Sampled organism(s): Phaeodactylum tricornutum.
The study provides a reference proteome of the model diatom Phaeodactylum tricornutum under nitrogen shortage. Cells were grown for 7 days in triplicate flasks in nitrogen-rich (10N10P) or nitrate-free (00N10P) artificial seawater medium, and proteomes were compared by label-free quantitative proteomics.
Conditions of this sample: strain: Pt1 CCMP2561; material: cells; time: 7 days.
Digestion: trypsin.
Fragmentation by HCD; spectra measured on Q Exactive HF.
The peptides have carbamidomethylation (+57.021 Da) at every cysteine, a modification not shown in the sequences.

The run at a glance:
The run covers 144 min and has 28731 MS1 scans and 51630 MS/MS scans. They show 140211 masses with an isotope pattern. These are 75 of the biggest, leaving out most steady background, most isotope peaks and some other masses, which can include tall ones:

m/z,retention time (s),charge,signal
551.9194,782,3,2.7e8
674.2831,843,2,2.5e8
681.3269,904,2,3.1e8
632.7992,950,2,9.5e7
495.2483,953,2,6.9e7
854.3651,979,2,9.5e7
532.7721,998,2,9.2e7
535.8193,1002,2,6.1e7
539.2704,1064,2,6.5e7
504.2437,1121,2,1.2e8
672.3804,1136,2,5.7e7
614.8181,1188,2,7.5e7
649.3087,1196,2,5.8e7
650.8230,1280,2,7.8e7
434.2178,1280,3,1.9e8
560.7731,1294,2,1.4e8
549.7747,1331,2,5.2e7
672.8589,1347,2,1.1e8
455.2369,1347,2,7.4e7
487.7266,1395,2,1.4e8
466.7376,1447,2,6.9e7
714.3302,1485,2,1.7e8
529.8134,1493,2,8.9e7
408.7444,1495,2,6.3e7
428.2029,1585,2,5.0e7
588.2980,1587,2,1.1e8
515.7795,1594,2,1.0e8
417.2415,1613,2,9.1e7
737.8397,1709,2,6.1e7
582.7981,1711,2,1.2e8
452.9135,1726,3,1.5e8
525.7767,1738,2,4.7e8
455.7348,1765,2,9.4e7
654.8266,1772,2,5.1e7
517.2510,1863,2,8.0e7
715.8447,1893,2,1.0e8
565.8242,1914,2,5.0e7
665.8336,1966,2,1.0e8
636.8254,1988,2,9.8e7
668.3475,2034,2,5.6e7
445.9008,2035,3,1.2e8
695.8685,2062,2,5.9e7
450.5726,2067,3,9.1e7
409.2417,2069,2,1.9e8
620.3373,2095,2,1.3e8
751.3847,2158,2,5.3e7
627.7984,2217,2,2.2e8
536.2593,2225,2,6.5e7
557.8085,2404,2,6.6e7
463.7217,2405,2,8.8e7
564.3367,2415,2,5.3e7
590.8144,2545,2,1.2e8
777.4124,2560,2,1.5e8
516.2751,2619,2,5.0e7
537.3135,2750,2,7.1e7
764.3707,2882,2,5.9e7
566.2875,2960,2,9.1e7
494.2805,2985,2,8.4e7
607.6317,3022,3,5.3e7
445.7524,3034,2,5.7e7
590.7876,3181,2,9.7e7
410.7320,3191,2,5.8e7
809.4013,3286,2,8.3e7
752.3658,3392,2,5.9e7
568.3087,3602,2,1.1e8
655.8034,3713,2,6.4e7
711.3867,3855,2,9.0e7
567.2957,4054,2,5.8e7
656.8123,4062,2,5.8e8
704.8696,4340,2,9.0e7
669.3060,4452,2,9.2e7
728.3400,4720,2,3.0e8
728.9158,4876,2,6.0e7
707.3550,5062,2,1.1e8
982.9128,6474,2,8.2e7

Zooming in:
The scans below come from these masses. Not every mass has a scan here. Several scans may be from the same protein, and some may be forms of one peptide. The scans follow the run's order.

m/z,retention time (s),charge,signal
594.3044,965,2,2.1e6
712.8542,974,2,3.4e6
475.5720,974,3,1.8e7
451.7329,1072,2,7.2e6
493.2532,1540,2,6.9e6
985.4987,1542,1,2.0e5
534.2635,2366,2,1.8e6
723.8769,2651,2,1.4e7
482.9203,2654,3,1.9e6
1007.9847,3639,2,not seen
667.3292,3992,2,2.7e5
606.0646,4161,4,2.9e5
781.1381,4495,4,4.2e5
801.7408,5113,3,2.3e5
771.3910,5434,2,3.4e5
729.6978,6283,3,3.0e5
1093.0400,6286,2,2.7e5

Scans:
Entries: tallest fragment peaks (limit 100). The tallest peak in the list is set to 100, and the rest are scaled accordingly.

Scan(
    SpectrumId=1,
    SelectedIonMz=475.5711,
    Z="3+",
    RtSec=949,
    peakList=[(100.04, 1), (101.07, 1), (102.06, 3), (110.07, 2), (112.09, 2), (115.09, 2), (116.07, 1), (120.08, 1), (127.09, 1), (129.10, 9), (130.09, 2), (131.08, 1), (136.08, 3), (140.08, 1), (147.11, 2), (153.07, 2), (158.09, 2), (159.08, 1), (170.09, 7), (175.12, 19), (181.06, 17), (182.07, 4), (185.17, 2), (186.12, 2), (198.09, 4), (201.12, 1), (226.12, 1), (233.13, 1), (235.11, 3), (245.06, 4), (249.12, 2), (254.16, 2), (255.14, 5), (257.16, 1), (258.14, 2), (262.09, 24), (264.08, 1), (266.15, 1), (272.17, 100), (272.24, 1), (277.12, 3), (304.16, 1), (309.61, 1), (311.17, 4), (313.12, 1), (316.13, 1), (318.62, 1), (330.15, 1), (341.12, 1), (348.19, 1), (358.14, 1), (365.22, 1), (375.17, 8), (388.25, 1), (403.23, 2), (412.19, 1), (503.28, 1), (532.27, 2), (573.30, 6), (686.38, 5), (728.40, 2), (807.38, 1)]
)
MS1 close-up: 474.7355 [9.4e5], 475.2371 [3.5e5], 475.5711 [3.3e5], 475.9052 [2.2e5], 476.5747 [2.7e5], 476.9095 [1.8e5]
What each peak is:
175.12  y1
304.16  y2
403.23  y3
532.27  y4
158.09  y1-NH3
185.17  a2
102.06  imm(E)
110.07  imm(H)
112.09  imm(R-NH3)
Leading candidate: LVHTPSEEEVER (highly likely, 90%)

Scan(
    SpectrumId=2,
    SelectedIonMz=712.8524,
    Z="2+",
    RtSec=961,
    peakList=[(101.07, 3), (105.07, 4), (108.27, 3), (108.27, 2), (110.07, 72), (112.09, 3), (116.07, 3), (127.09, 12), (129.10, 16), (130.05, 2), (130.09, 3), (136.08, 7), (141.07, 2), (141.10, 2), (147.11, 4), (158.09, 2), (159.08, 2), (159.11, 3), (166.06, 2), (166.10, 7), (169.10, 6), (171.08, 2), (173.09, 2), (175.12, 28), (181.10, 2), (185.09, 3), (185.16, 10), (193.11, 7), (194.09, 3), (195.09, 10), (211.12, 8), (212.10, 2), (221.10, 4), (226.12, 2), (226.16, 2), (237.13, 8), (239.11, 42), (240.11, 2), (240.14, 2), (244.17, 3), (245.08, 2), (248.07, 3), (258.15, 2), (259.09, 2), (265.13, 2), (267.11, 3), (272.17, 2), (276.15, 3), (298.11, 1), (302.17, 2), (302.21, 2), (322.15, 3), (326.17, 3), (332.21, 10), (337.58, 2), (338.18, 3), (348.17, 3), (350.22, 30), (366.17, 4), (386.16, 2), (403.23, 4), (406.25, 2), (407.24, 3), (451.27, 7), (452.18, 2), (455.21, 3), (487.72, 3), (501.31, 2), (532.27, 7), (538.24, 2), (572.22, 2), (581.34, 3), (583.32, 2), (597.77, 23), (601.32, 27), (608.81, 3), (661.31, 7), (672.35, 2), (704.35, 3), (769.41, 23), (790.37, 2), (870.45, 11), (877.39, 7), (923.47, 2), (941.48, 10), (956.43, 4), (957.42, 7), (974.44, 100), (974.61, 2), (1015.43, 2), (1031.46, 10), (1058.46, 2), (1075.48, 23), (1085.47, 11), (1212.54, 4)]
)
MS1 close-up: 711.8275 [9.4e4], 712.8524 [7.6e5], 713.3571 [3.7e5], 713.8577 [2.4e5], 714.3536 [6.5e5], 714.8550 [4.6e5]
Same neutral mass as scan 1, in a different charge state and at about the same time. The peaks in common include that scan's y1, y3 and y4.
What each peak is:
175.12  y1
403.23  y3
532.27  y4
661.31  y5
877.39  y7
974.44  y8
487.72  y8++
1075.48  y9
1212.54  y10
350.22  b3
451.27  b4
158.09  y1-NH3
956.43  y8-H2O
957.42  y8-NH3
1058.46  y9-NH3
597.77  y10-H2O++
332.21  b3-H2O
185.16  a2
704.35  p-NH3++
185.09  int PS
211.12  int HT-CO
221.10  int HT-H2O
237.13  int VH
239.11  int HT
259.09  int EE
338.18  int VHT
572.22  int PSEEE
110.07  imm(H)
112.09  imm(R-NH3)
Leading candidate: LVHTPSEEEVER (almost certain, 99%)

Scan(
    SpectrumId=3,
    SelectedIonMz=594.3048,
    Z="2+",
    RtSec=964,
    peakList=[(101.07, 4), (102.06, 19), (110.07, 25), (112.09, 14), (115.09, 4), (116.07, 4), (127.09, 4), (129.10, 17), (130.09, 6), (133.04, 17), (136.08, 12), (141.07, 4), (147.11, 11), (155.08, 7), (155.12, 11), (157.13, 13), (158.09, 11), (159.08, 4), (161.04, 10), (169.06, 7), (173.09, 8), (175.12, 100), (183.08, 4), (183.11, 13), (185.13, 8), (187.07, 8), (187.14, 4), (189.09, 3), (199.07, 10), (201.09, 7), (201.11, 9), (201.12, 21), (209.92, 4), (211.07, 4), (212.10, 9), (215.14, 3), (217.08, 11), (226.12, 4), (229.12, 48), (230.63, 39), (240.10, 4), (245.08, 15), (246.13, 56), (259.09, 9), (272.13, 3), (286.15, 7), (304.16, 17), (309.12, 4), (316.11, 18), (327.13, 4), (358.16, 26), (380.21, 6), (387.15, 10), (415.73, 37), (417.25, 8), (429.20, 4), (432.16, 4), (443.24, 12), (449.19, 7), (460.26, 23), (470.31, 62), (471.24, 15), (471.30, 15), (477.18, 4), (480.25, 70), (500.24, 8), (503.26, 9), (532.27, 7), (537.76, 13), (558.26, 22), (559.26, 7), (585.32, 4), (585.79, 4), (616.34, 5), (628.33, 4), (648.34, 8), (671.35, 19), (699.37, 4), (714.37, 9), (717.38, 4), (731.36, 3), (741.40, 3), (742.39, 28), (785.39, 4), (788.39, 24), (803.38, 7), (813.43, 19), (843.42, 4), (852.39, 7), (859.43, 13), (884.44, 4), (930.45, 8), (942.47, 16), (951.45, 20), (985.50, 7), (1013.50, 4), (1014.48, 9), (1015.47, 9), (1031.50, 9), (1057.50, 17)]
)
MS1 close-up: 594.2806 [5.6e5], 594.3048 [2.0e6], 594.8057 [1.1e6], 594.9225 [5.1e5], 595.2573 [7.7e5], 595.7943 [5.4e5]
What each peak is:
175.12  y1
304.16  y2
460.26  y3
380.21  y6++
415.73  y7++
480.25  y8++
537.76  y9++
229.12  b2
358.16  b3
429.20  b4
500.24  b5
884.44  b8
1013.50  b9
158.09  y1-NH3
286.15  y2-H2O
443.24  y3-NH3
558.26  y4-NH3
671.35  y5-NH3
741.40  y6-H2O
742.39  y6-NH3
813.43  y7-NH3
942.47  y8-NH3
471.24  y8-H2O++
1057.50  y9-NH3
201.12  a2
985.50  a9
585.79  p-NH3++
157.13  int AI-CO
173.09  int EA-CO
183.08  int EA-H2O
185.13  int AI
201.09  int EA
217.08  int DE-CO
245.08  int DE
272.13  int EAA
316.11  int DEA
387.15  int DEAA
102.06  imm(E)
112.09  imm(R-NH3)
Leading candidate: LDEAAIDRER (almost certain, 99%)

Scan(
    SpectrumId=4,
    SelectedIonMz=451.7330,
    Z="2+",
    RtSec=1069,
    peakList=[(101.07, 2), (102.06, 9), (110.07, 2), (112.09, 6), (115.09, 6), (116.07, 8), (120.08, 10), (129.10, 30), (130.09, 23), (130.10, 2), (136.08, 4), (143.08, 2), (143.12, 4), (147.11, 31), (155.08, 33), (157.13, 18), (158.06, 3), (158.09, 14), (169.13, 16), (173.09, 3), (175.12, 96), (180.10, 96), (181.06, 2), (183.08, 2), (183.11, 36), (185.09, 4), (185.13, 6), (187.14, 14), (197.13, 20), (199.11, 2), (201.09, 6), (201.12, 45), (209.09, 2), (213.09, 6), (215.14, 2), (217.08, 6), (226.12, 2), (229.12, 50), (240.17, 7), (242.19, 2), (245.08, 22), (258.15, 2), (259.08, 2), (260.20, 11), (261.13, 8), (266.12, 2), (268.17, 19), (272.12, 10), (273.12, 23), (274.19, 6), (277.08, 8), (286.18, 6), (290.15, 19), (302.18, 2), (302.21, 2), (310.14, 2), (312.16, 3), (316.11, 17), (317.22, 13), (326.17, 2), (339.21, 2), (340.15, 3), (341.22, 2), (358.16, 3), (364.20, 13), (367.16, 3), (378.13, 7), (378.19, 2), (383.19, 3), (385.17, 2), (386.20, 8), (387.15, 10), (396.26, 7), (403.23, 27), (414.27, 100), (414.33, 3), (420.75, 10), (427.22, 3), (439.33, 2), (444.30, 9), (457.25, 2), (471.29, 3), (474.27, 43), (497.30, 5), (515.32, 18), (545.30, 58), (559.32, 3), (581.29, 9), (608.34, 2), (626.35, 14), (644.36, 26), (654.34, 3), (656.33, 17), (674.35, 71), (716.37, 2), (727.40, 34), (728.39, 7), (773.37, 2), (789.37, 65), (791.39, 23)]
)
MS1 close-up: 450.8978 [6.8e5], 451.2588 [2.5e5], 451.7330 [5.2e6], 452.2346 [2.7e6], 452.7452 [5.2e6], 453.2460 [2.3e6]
Relative to scan 3, this peptide measures about 285.14 Da lighter. Recurring here: that scan's b2, b3 and y1.
What each peak is:
175.12  y1
290.15  y2
403.23  y3
474.27  y4
545.30  y5
674.35  y6
789.37  y7
229.12  b2
358.16  b3
158.09  y1-NH3
273.12  y2-NH3
386.20  y3-NH3
457.25  y4-NH3
656.33  y6-H2O
340.15  b3-H2O
201.12  a2
272.12  int EAA
316.11  int DEA
387.15  int DEAA
102.06  imm(E)
112.09  imm(R-NH3)
Leading candidate: LDEAAIDR (almost certain, 99%)

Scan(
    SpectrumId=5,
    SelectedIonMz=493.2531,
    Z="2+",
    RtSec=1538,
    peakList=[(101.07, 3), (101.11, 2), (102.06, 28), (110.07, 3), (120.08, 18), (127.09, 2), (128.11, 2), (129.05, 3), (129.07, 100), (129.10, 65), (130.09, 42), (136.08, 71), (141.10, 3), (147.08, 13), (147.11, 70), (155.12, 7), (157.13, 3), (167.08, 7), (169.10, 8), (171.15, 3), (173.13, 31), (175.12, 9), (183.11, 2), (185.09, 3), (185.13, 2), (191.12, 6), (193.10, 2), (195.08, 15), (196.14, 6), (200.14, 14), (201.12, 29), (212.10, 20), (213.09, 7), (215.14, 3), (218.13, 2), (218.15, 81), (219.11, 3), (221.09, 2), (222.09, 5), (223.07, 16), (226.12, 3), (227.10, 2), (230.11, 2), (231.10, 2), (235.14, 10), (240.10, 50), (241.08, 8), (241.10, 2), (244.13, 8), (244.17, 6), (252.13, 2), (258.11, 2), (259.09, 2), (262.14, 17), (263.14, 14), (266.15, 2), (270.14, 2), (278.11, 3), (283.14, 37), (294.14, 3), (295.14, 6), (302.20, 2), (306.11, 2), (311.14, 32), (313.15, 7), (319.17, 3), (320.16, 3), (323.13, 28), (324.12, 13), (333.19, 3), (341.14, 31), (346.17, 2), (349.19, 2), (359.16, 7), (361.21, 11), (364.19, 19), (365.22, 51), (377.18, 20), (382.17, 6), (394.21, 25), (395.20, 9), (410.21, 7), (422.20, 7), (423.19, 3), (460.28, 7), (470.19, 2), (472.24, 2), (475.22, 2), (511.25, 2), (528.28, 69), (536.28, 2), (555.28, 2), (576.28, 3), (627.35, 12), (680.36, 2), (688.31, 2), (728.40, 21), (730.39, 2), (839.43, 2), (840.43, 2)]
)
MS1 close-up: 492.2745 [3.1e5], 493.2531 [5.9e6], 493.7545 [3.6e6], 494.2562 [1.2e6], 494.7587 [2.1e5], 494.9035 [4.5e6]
What each peak is:
147.11  y1
218.15  y2
365.22  y3
528.28  y4
627.35  y5
728.40  y6
258.11  b2
359.16  b3
129.10  y1-H2O
130.09  y1-NH3
200.14  y2-H2O
201.12  y2-NH3
511.25  y4-NH3
839.43  y7-NH3
240.10  b2-H2O
241.08  b2-NH3
341.14  b3-H2O
102.06  a1
230.11  a2
191.12  int FA-CO
219.11  int FA
235.14  int VY-CO
263.14  int VY
283.14  int YF-CO
311.14  int YF
346.17  int TVY-H2O
364.19  int TVY
382.17  int YFA
410.21  int VYF
101.07  imm(Q)
101.11  imm(K)
120.08  imm(F)
136.08  imm(Y)
Leading candidate: EQTVYFAK (almost certain, 99%)

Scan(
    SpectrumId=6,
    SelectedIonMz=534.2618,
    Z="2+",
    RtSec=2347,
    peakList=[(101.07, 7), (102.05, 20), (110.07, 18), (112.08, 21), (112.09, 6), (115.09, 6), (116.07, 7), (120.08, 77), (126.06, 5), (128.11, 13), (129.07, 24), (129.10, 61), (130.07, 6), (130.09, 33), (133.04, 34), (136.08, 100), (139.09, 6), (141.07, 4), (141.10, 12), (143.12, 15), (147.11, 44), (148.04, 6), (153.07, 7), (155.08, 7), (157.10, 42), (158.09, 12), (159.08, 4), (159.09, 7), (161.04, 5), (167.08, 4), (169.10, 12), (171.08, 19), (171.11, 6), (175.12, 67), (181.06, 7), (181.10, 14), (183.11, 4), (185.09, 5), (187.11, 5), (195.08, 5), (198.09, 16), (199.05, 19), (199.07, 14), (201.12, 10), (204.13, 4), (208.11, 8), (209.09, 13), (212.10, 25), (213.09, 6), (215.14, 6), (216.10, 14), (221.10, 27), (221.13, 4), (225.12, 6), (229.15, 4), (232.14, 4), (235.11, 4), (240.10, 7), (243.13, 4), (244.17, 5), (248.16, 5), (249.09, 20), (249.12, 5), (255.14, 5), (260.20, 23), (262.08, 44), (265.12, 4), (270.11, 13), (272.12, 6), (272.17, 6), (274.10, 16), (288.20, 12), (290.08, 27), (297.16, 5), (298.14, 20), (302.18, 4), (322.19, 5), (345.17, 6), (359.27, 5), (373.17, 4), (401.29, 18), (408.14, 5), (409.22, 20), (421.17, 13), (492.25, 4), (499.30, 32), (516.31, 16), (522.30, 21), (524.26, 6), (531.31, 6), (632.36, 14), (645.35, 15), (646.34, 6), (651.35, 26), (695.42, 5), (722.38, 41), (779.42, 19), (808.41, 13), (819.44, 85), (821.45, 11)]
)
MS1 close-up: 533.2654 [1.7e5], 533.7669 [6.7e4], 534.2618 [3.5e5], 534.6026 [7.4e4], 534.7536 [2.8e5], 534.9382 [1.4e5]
What each peak is:
175.12  y1
409.22  y3
522.30  y4
651.35  y5
722.38  y6
819.44  y7
249.09  b2
158.09  y1-NH3
185.09  b2-CH4SO
221.10  a2
298.14  int PAE
102.05  imm(E)
112.09  imm(R-NH3)
120.08  imm(F)
Leading candidate: M[Oxidation]TPAEIFSR (almost certain, 99%)

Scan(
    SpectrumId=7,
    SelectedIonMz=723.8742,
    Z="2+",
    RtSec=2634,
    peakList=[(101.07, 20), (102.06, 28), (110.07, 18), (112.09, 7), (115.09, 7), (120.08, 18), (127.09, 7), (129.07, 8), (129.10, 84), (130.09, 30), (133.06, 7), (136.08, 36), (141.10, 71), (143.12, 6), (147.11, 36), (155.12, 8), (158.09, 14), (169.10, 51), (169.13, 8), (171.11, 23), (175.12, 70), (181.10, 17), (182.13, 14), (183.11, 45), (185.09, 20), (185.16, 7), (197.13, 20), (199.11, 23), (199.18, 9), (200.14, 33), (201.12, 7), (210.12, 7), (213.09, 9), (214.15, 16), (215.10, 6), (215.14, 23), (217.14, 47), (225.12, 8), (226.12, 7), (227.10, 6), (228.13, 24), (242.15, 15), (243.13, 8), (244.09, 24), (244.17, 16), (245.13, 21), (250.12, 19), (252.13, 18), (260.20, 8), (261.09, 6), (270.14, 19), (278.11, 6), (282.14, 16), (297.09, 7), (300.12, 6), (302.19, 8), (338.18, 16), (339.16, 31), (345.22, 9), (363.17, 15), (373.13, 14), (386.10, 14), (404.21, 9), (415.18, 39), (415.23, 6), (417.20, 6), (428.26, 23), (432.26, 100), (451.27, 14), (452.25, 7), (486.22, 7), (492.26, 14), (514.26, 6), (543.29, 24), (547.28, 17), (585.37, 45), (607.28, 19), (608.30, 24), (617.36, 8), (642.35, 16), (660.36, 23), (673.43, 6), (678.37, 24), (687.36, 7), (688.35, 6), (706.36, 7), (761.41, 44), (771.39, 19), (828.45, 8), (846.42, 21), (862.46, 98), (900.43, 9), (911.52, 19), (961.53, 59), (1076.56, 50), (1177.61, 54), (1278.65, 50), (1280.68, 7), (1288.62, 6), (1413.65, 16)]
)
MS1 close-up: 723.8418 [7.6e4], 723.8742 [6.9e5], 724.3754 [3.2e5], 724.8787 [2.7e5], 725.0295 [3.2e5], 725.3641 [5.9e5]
What each peak is:
175.12  y1
345.22  y3
432.26  y4
547.28  y5
660.36  y6
761.41  y7
862.46  y8
961.53  y9
1076.56  y10
1177.61  y11
1278.65  y12
688.35  y13++
169.10  b2
270.14  b3
486.22  b5
158.09  y1-NH3
415.23  y4-NH3
642.35  y6-H2O
252.13  b3-H2O
141.10  a2
242.15  a3
415.18  int PTTD
417.20  int TTDV
112.09  imm(R-NH3)
Leading candidate: APTTDVTTLDSGLR (almost certain, 99%)

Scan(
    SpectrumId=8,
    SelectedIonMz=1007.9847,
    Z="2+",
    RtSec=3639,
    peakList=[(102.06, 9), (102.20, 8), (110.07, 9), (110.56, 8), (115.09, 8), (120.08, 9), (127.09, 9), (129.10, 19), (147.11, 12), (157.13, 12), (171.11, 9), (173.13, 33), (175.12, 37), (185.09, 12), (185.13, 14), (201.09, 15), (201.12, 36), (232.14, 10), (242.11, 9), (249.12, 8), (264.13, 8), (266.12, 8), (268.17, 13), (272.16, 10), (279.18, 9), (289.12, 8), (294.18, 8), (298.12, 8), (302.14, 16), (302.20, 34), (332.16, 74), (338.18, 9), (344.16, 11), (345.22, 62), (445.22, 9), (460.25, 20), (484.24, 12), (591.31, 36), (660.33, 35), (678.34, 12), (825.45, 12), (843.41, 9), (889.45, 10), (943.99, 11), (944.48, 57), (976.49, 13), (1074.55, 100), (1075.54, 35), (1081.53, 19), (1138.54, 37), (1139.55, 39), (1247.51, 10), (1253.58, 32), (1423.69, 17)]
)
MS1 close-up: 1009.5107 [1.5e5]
What each peak is:
175.12  y1
232.14  y2
345.22  y3
460.25  y4
660.33  y6
944.48  y9
1081.53  y10
1138.54  y11
1253.58  y12
1423.69  y14
185.13  b2
332.16  b3
268.17  b3-CH4SO
157.13  a2
102.06  imm(E)
110.07  imm(H)
1139.55  y11 13C
Leading candidate: AIM[Oxidation]LM[Oxidation]GLDGHANVAEDIGR (almost certain, 99%)

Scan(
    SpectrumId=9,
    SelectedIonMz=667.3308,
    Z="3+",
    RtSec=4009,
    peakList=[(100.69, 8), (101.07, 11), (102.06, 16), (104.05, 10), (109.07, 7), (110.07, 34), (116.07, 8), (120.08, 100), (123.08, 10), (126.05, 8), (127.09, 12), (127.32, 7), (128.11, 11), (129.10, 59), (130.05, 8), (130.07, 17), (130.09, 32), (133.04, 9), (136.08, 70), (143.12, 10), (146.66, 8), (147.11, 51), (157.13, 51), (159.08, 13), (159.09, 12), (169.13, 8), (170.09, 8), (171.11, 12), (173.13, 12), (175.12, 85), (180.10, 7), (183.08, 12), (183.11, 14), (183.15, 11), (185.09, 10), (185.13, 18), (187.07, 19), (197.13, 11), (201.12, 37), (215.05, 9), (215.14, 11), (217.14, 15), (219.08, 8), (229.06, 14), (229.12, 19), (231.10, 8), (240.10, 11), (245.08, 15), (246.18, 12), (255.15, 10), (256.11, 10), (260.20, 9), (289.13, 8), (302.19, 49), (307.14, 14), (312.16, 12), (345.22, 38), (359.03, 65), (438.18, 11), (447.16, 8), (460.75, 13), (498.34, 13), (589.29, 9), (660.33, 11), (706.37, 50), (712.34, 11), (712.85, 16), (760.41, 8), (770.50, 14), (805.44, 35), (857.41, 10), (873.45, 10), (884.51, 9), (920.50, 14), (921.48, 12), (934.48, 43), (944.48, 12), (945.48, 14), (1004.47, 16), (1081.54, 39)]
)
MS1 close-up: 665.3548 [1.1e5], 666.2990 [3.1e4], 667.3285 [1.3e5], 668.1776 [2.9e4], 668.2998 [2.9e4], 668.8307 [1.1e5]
What each peak is:
175.12  y1
345.22  y3
589.29  y5
660.33  y6
873.45  y8
944.48  y9
1081.54  y10
185.13  b2
157.13  a2
102.06  imm(E)
104.05  imm(M)
110.07  imm(H)
945.48  y9 13C
Leading candidate: AIMLM[Oxidation]GLDGHANVAEDIGR as its M+1 isotope (about even, 45%); or AIM[Oxidation]LMGLDGHANVAEDIGR as its M+1 isotope (less likely, 20%); or something unlisted (less likely, 35%)

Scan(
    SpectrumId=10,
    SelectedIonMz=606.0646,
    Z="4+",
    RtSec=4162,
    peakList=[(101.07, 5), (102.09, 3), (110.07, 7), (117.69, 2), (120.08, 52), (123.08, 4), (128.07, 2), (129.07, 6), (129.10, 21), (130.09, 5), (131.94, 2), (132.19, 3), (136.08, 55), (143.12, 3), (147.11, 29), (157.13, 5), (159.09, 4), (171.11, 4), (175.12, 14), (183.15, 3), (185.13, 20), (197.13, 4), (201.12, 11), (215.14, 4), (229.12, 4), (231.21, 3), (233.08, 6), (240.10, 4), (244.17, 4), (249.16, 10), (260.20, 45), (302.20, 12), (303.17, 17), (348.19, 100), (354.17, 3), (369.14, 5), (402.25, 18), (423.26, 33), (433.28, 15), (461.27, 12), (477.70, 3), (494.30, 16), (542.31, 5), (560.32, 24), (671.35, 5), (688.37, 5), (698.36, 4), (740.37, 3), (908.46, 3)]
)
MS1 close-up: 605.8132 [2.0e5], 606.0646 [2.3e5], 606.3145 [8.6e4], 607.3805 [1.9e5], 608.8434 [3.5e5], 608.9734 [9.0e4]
What each peak is:
175.12  y1
402.25  y4
560.32  y6
688.37  y7
542.31  y6-H2O
671.35  y7-NH3
240.10  b2-NH3
369.14  b3-NH3
698.36  b12-H2O++
101.07  a1
110.07  imm(H)
120.08  imm(F)
Leading candidate: QQEELVLDHLHATAFQGTGLGR as its M+1 isotope (about even, 60%); or something unlisted (about even, 40%)

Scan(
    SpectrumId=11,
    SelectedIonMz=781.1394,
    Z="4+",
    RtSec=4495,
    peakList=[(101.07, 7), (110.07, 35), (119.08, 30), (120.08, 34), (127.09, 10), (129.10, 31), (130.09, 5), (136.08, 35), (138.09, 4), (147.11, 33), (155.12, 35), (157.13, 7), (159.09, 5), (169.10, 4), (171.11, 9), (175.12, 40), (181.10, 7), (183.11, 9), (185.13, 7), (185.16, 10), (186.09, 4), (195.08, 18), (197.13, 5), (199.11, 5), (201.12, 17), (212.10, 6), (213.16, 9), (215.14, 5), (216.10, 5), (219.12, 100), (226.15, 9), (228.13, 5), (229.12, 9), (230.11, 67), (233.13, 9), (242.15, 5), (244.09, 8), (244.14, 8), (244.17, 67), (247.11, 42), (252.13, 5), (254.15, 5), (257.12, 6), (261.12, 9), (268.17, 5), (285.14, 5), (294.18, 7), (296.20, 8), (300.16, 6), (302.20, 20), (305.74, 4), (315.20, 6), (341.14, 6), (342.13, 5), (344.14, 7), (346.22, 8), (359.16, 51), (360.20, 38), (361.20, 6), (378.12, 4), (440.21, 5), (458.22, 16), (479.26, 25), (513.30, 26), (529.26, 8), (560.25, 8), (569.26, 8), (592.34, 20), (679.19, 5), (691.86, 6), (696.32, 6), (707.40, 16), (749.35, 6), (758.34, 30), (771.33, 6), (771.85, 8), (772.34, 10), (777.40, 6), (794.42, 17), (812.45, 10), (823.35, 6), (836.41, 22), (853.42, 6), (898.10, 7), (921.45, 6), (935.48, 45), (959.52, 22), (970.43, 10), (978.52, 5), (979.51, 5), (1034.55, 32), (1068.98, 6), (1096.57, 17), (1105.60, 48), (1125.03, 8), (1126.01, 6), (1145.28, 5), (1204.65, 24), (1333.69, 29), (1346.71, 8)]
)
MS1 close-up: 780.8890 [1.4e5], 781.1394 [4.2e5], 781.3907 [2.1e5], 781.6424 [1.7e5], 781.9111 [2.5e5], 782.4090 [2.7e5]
What each peak is:
147.11  y1
244.17  y2
315.20  y3
513.30  y5
812.45  y8
959.52  y9
1096.57  y10
691.86  y13++
247.11  b2
360.20  b3
129.10  y1-H2O
130.09  y1-NH3
226.15  y2-H2O
183.11  b2-CH4SO
296.20  b3-CH4SO
219.12  a2
186.09  int GAG
242.15  int IAG
257.12  int AGAG
101.07  imm(Q)
110.07  imm(H)
120.08  imm(F)
Leading candidate: M[Oxidation]VIAGAGAIDHDQLCGLASQHFGELPTAPK as its M+1 isotope (highly likely, 90%)

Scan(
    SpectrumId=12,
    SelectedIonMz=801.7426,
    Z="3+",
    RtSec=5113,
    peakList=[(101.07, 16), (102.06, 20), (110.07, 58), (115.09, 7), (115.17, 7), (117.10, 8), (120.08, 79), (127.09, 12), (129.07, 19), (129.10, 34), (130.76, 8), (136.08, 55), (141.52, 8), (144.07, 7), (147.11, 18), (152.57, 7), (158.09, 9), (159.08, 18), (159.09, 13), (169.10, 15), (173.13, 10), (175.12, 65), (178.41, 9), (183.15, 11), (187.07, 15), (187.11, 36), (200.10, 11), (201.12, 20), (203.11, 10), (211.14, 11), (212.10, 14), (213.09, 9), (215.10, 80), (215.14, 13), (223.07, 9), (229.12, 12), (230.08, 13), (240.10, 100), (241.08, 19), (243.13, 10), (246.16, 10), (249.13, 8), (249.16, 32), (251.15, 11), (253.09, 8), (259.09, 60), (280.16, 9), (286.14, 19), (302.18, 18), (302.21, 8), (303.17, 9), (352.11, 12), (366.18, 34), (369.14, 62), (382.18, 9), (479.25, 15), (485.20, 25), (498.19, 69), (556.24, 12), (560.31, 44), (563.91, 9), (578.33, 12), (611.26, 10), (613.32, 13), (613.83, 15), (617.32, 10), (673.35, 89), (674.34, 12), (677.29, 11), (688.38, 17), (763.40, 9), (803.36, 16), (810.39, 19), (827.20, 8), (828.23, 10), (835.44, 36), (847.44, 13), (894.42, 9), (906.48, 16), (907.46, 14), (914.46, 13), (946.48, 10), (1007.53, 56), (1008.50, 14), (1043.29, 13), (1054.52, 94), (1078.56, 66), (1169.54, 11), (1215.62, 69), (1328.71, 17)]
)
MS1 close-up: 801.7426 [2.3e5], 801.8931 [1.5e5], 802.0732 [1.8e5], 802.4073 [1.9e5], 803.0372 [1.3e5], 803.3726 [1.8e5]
What each peak is:
175.12  y1
560.31  y6
688.38  y7
835.44  y8
906.48  y9
1007.53  y10
1078.56  y11
1215.62  y12
1328.71  y13
847.44  y16++
240.10  b2
369.14  b3
498.19  b4
611.26  b5
158.09  y1-NH3
223.07  b2-NH3
352.11  b3-NH3
212.10  a2
366.18  int LDH
101.07  imm(Q)
102.06  imm(E)
110.07  imm(H)
120.08  imm(F)
Leading candidate: [Gln->pyro-Glu]-QQEELVLDHLHATAFQGTGLGR (almost certain, 99%)

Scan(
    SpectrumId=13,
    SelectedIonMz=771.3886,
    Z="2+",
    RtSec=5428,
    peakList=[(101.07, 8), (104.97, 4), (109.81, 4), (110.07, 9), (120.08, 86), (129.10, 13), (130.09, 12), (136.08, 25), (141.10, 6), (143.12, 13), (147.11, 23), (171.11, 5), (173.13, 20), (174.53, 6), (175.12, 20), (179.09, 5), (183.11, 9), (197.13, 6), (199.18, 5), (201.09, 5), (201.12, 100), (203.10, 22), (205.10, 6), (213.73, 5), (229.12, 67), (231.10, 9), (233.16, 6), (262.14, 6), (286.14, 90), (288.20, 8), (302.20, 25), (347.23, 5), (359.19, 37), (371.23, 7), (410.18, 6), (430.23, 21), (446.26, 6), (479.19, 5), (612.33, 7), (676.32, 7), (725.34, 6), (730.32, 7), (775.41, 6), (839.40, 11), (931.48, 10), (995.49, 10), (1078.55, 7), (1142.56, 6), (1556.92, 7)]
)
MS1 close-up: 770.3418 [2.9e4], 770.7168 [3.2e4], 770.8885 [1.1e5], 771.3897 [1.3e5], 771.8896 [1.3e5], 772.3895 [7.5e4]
What each peak is:
147.11  y1
262.14  y2
359.19  y3
430.23  y4
676.32  y6
839.40  y7
995.49  y9
1142.56  y10
229.12  b2
286.14  b3
129.10  y1-H2O
130.09  y1-NH3
612.33  y6-CH4SO
201.12  a2
143.12  int IG-CO
171.11  int IG
205.10  int FG
410.18  int VYM[Oxidation]
120.08  imm(F)
136.08  imm(Y)
Leading candidate: DIGLFGVYM[Oxidation]VAPDK as its M+1 isotope (almost certain, 99%)

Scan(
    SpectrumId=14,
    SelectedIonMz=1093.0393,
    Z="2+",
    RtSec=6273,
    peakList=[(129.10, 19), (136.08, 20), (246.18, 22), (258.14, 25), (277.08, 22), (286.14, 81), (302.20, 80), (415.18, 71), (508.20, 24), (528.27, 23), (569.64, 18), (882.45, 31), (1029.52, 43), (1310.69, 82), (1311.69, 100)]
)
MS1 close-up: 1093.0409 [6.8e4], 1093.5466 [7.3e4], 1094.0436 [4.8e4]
What each peak is:
246.18  y2
882.45  y8
1029.52  y9
1310.69  y12
286.14  b3
415.18  b4
528.27  b5
129.10  y1-H2O
258.14  a3
277.08  int M[Oxidation]E
136.08  imm(Y)
1311.69  y12 13C
Leading candidate: DGLELAM[Oxidation]EPAIFTGSDYLVK (highly likely, 90%)

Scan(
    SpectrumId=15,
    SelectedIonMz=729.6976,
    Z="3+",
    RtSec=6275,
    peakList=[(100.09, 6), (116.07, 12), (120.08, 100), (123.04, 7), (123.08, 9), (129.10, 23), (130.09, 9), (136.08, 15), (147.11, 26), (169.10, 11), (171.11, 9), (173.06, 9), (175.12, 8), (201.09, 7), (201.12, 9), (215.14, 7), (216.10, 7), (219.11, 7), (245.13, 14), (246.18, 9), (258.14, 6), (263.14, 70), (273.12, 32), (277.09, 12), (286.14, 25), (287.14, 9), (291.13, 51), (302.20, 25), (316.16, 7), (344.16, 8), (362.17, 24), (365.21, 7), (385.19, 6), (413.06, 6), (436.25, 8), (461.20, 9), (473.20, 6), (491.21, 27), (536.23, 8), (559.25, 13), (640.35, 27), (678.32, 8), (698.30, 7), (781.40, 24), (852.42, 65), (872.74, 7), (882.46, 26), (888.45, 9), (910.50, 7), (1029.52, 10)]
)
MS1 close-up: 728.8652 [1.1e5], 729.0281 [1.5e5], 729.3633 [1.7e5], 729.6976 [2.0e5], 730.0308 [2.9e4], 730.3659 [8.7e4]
What each peak is:
147.11  y1
246.18  y2
781.40  y7
882.46  y8
1029.52  y9
173.06  b2
286.14  b3
129.10  y1-H2O
130.09  y1-NH3
258.14  a3
461.20  int ELAM[Oxidation]
120.08  imm(F)
136.08  imm(Y)
Leading candidate: DGLELAM[Oxidation]EPAIFTGSDYLVK as its M+2 isotope (highly likely, 90%)

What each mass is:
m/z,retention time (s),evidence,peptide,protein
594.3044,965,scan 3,LDEAAIDRER,mitochondrial processing peptidase (B7G150)
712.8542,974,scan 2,LVHTPSEEEVER,mitochondrial processing peptidase (B7G150)
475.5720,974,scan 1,LVHTPSEEEVER,mitochondrial processing peptidase (B7G150)
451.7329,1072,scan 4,LDEAAIDR,mitochondrial processing peptidase (B7G150)
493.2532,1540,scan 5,EQTVYFAK,mitochondrial processing peptidase (B7G150)
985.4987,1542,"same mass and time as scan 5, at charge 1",EQTVYFAK,mitochondrial processing peptidase (B7G150)
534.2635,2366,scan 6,M[Oxidation]TPAEIFSR,mitochondrial processing peptidase (B7G150)
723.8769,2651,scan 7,APTTDVTTLDSGLR,mitochondrial processing peptidase (B7G150)
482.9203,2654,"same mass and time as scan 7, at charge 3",APTTDVTTLDSGLR,mitochondrial processing peptidase (B7G150)
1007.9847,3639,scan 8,AIM[Oxidation]LM[Oxidation]GLDGHANVAEDIGR,mitochondrial processing peptidase (B7G150)
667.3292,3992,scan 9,AIMLM[Oxidation]GLDGHANVAEDIGR as its M+1 isotope (only a guess),"mitochondrial processing peptidase (B7G150), if the peptide is right"
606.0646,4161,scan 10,QQEELVLDHLHATAFQGTGLGR as its M+1 isotope (uncertain),"mitochondrial processing peptidase (B7G150), if the peptide is right"
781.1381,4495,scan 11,M[Oxidation]VIAGAGAIDHDQLCGLASQHFGELPTAPK as its M+1 isotope,mitochondrial processing peptidase (B7G150)
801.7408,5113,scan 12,[Gln->pyro-Glu]-QQEELVLDHLHATAFQGTGLGR,mitochondrial processing peptidase (B7G150)
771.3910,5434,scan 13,DIGLFGVYM[Oxidation]VAPDK as its M+1 isotope,mitochondrial processing peptidase (B7G150)
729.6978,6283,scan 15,DGLELAM[Oxidation]EPAIFTGSDYLVK as its M+2 isotope,mitochondrial processing peptidase (B7G150)
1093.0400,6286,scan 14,DGLELAM[Oxidation]EPAIFTGSDYLVK,mitochondrial processing peptidase (B7G150)

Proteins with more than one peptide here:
- Scans 1, 2, 3, 4, 5, 6, 7, 8, 11, 12, 13, 14 and 15: 11 peptides of mitochondrial processing peptidase (PHATRDRAFT_20787, B7G150). These scans cover residues 37-50, 120-127, 149-158, 171-192, 222-271, 343-356, 372-383, 390-408 and 417-425 of its 473 residues. Scans 9 and 10 may belong here too.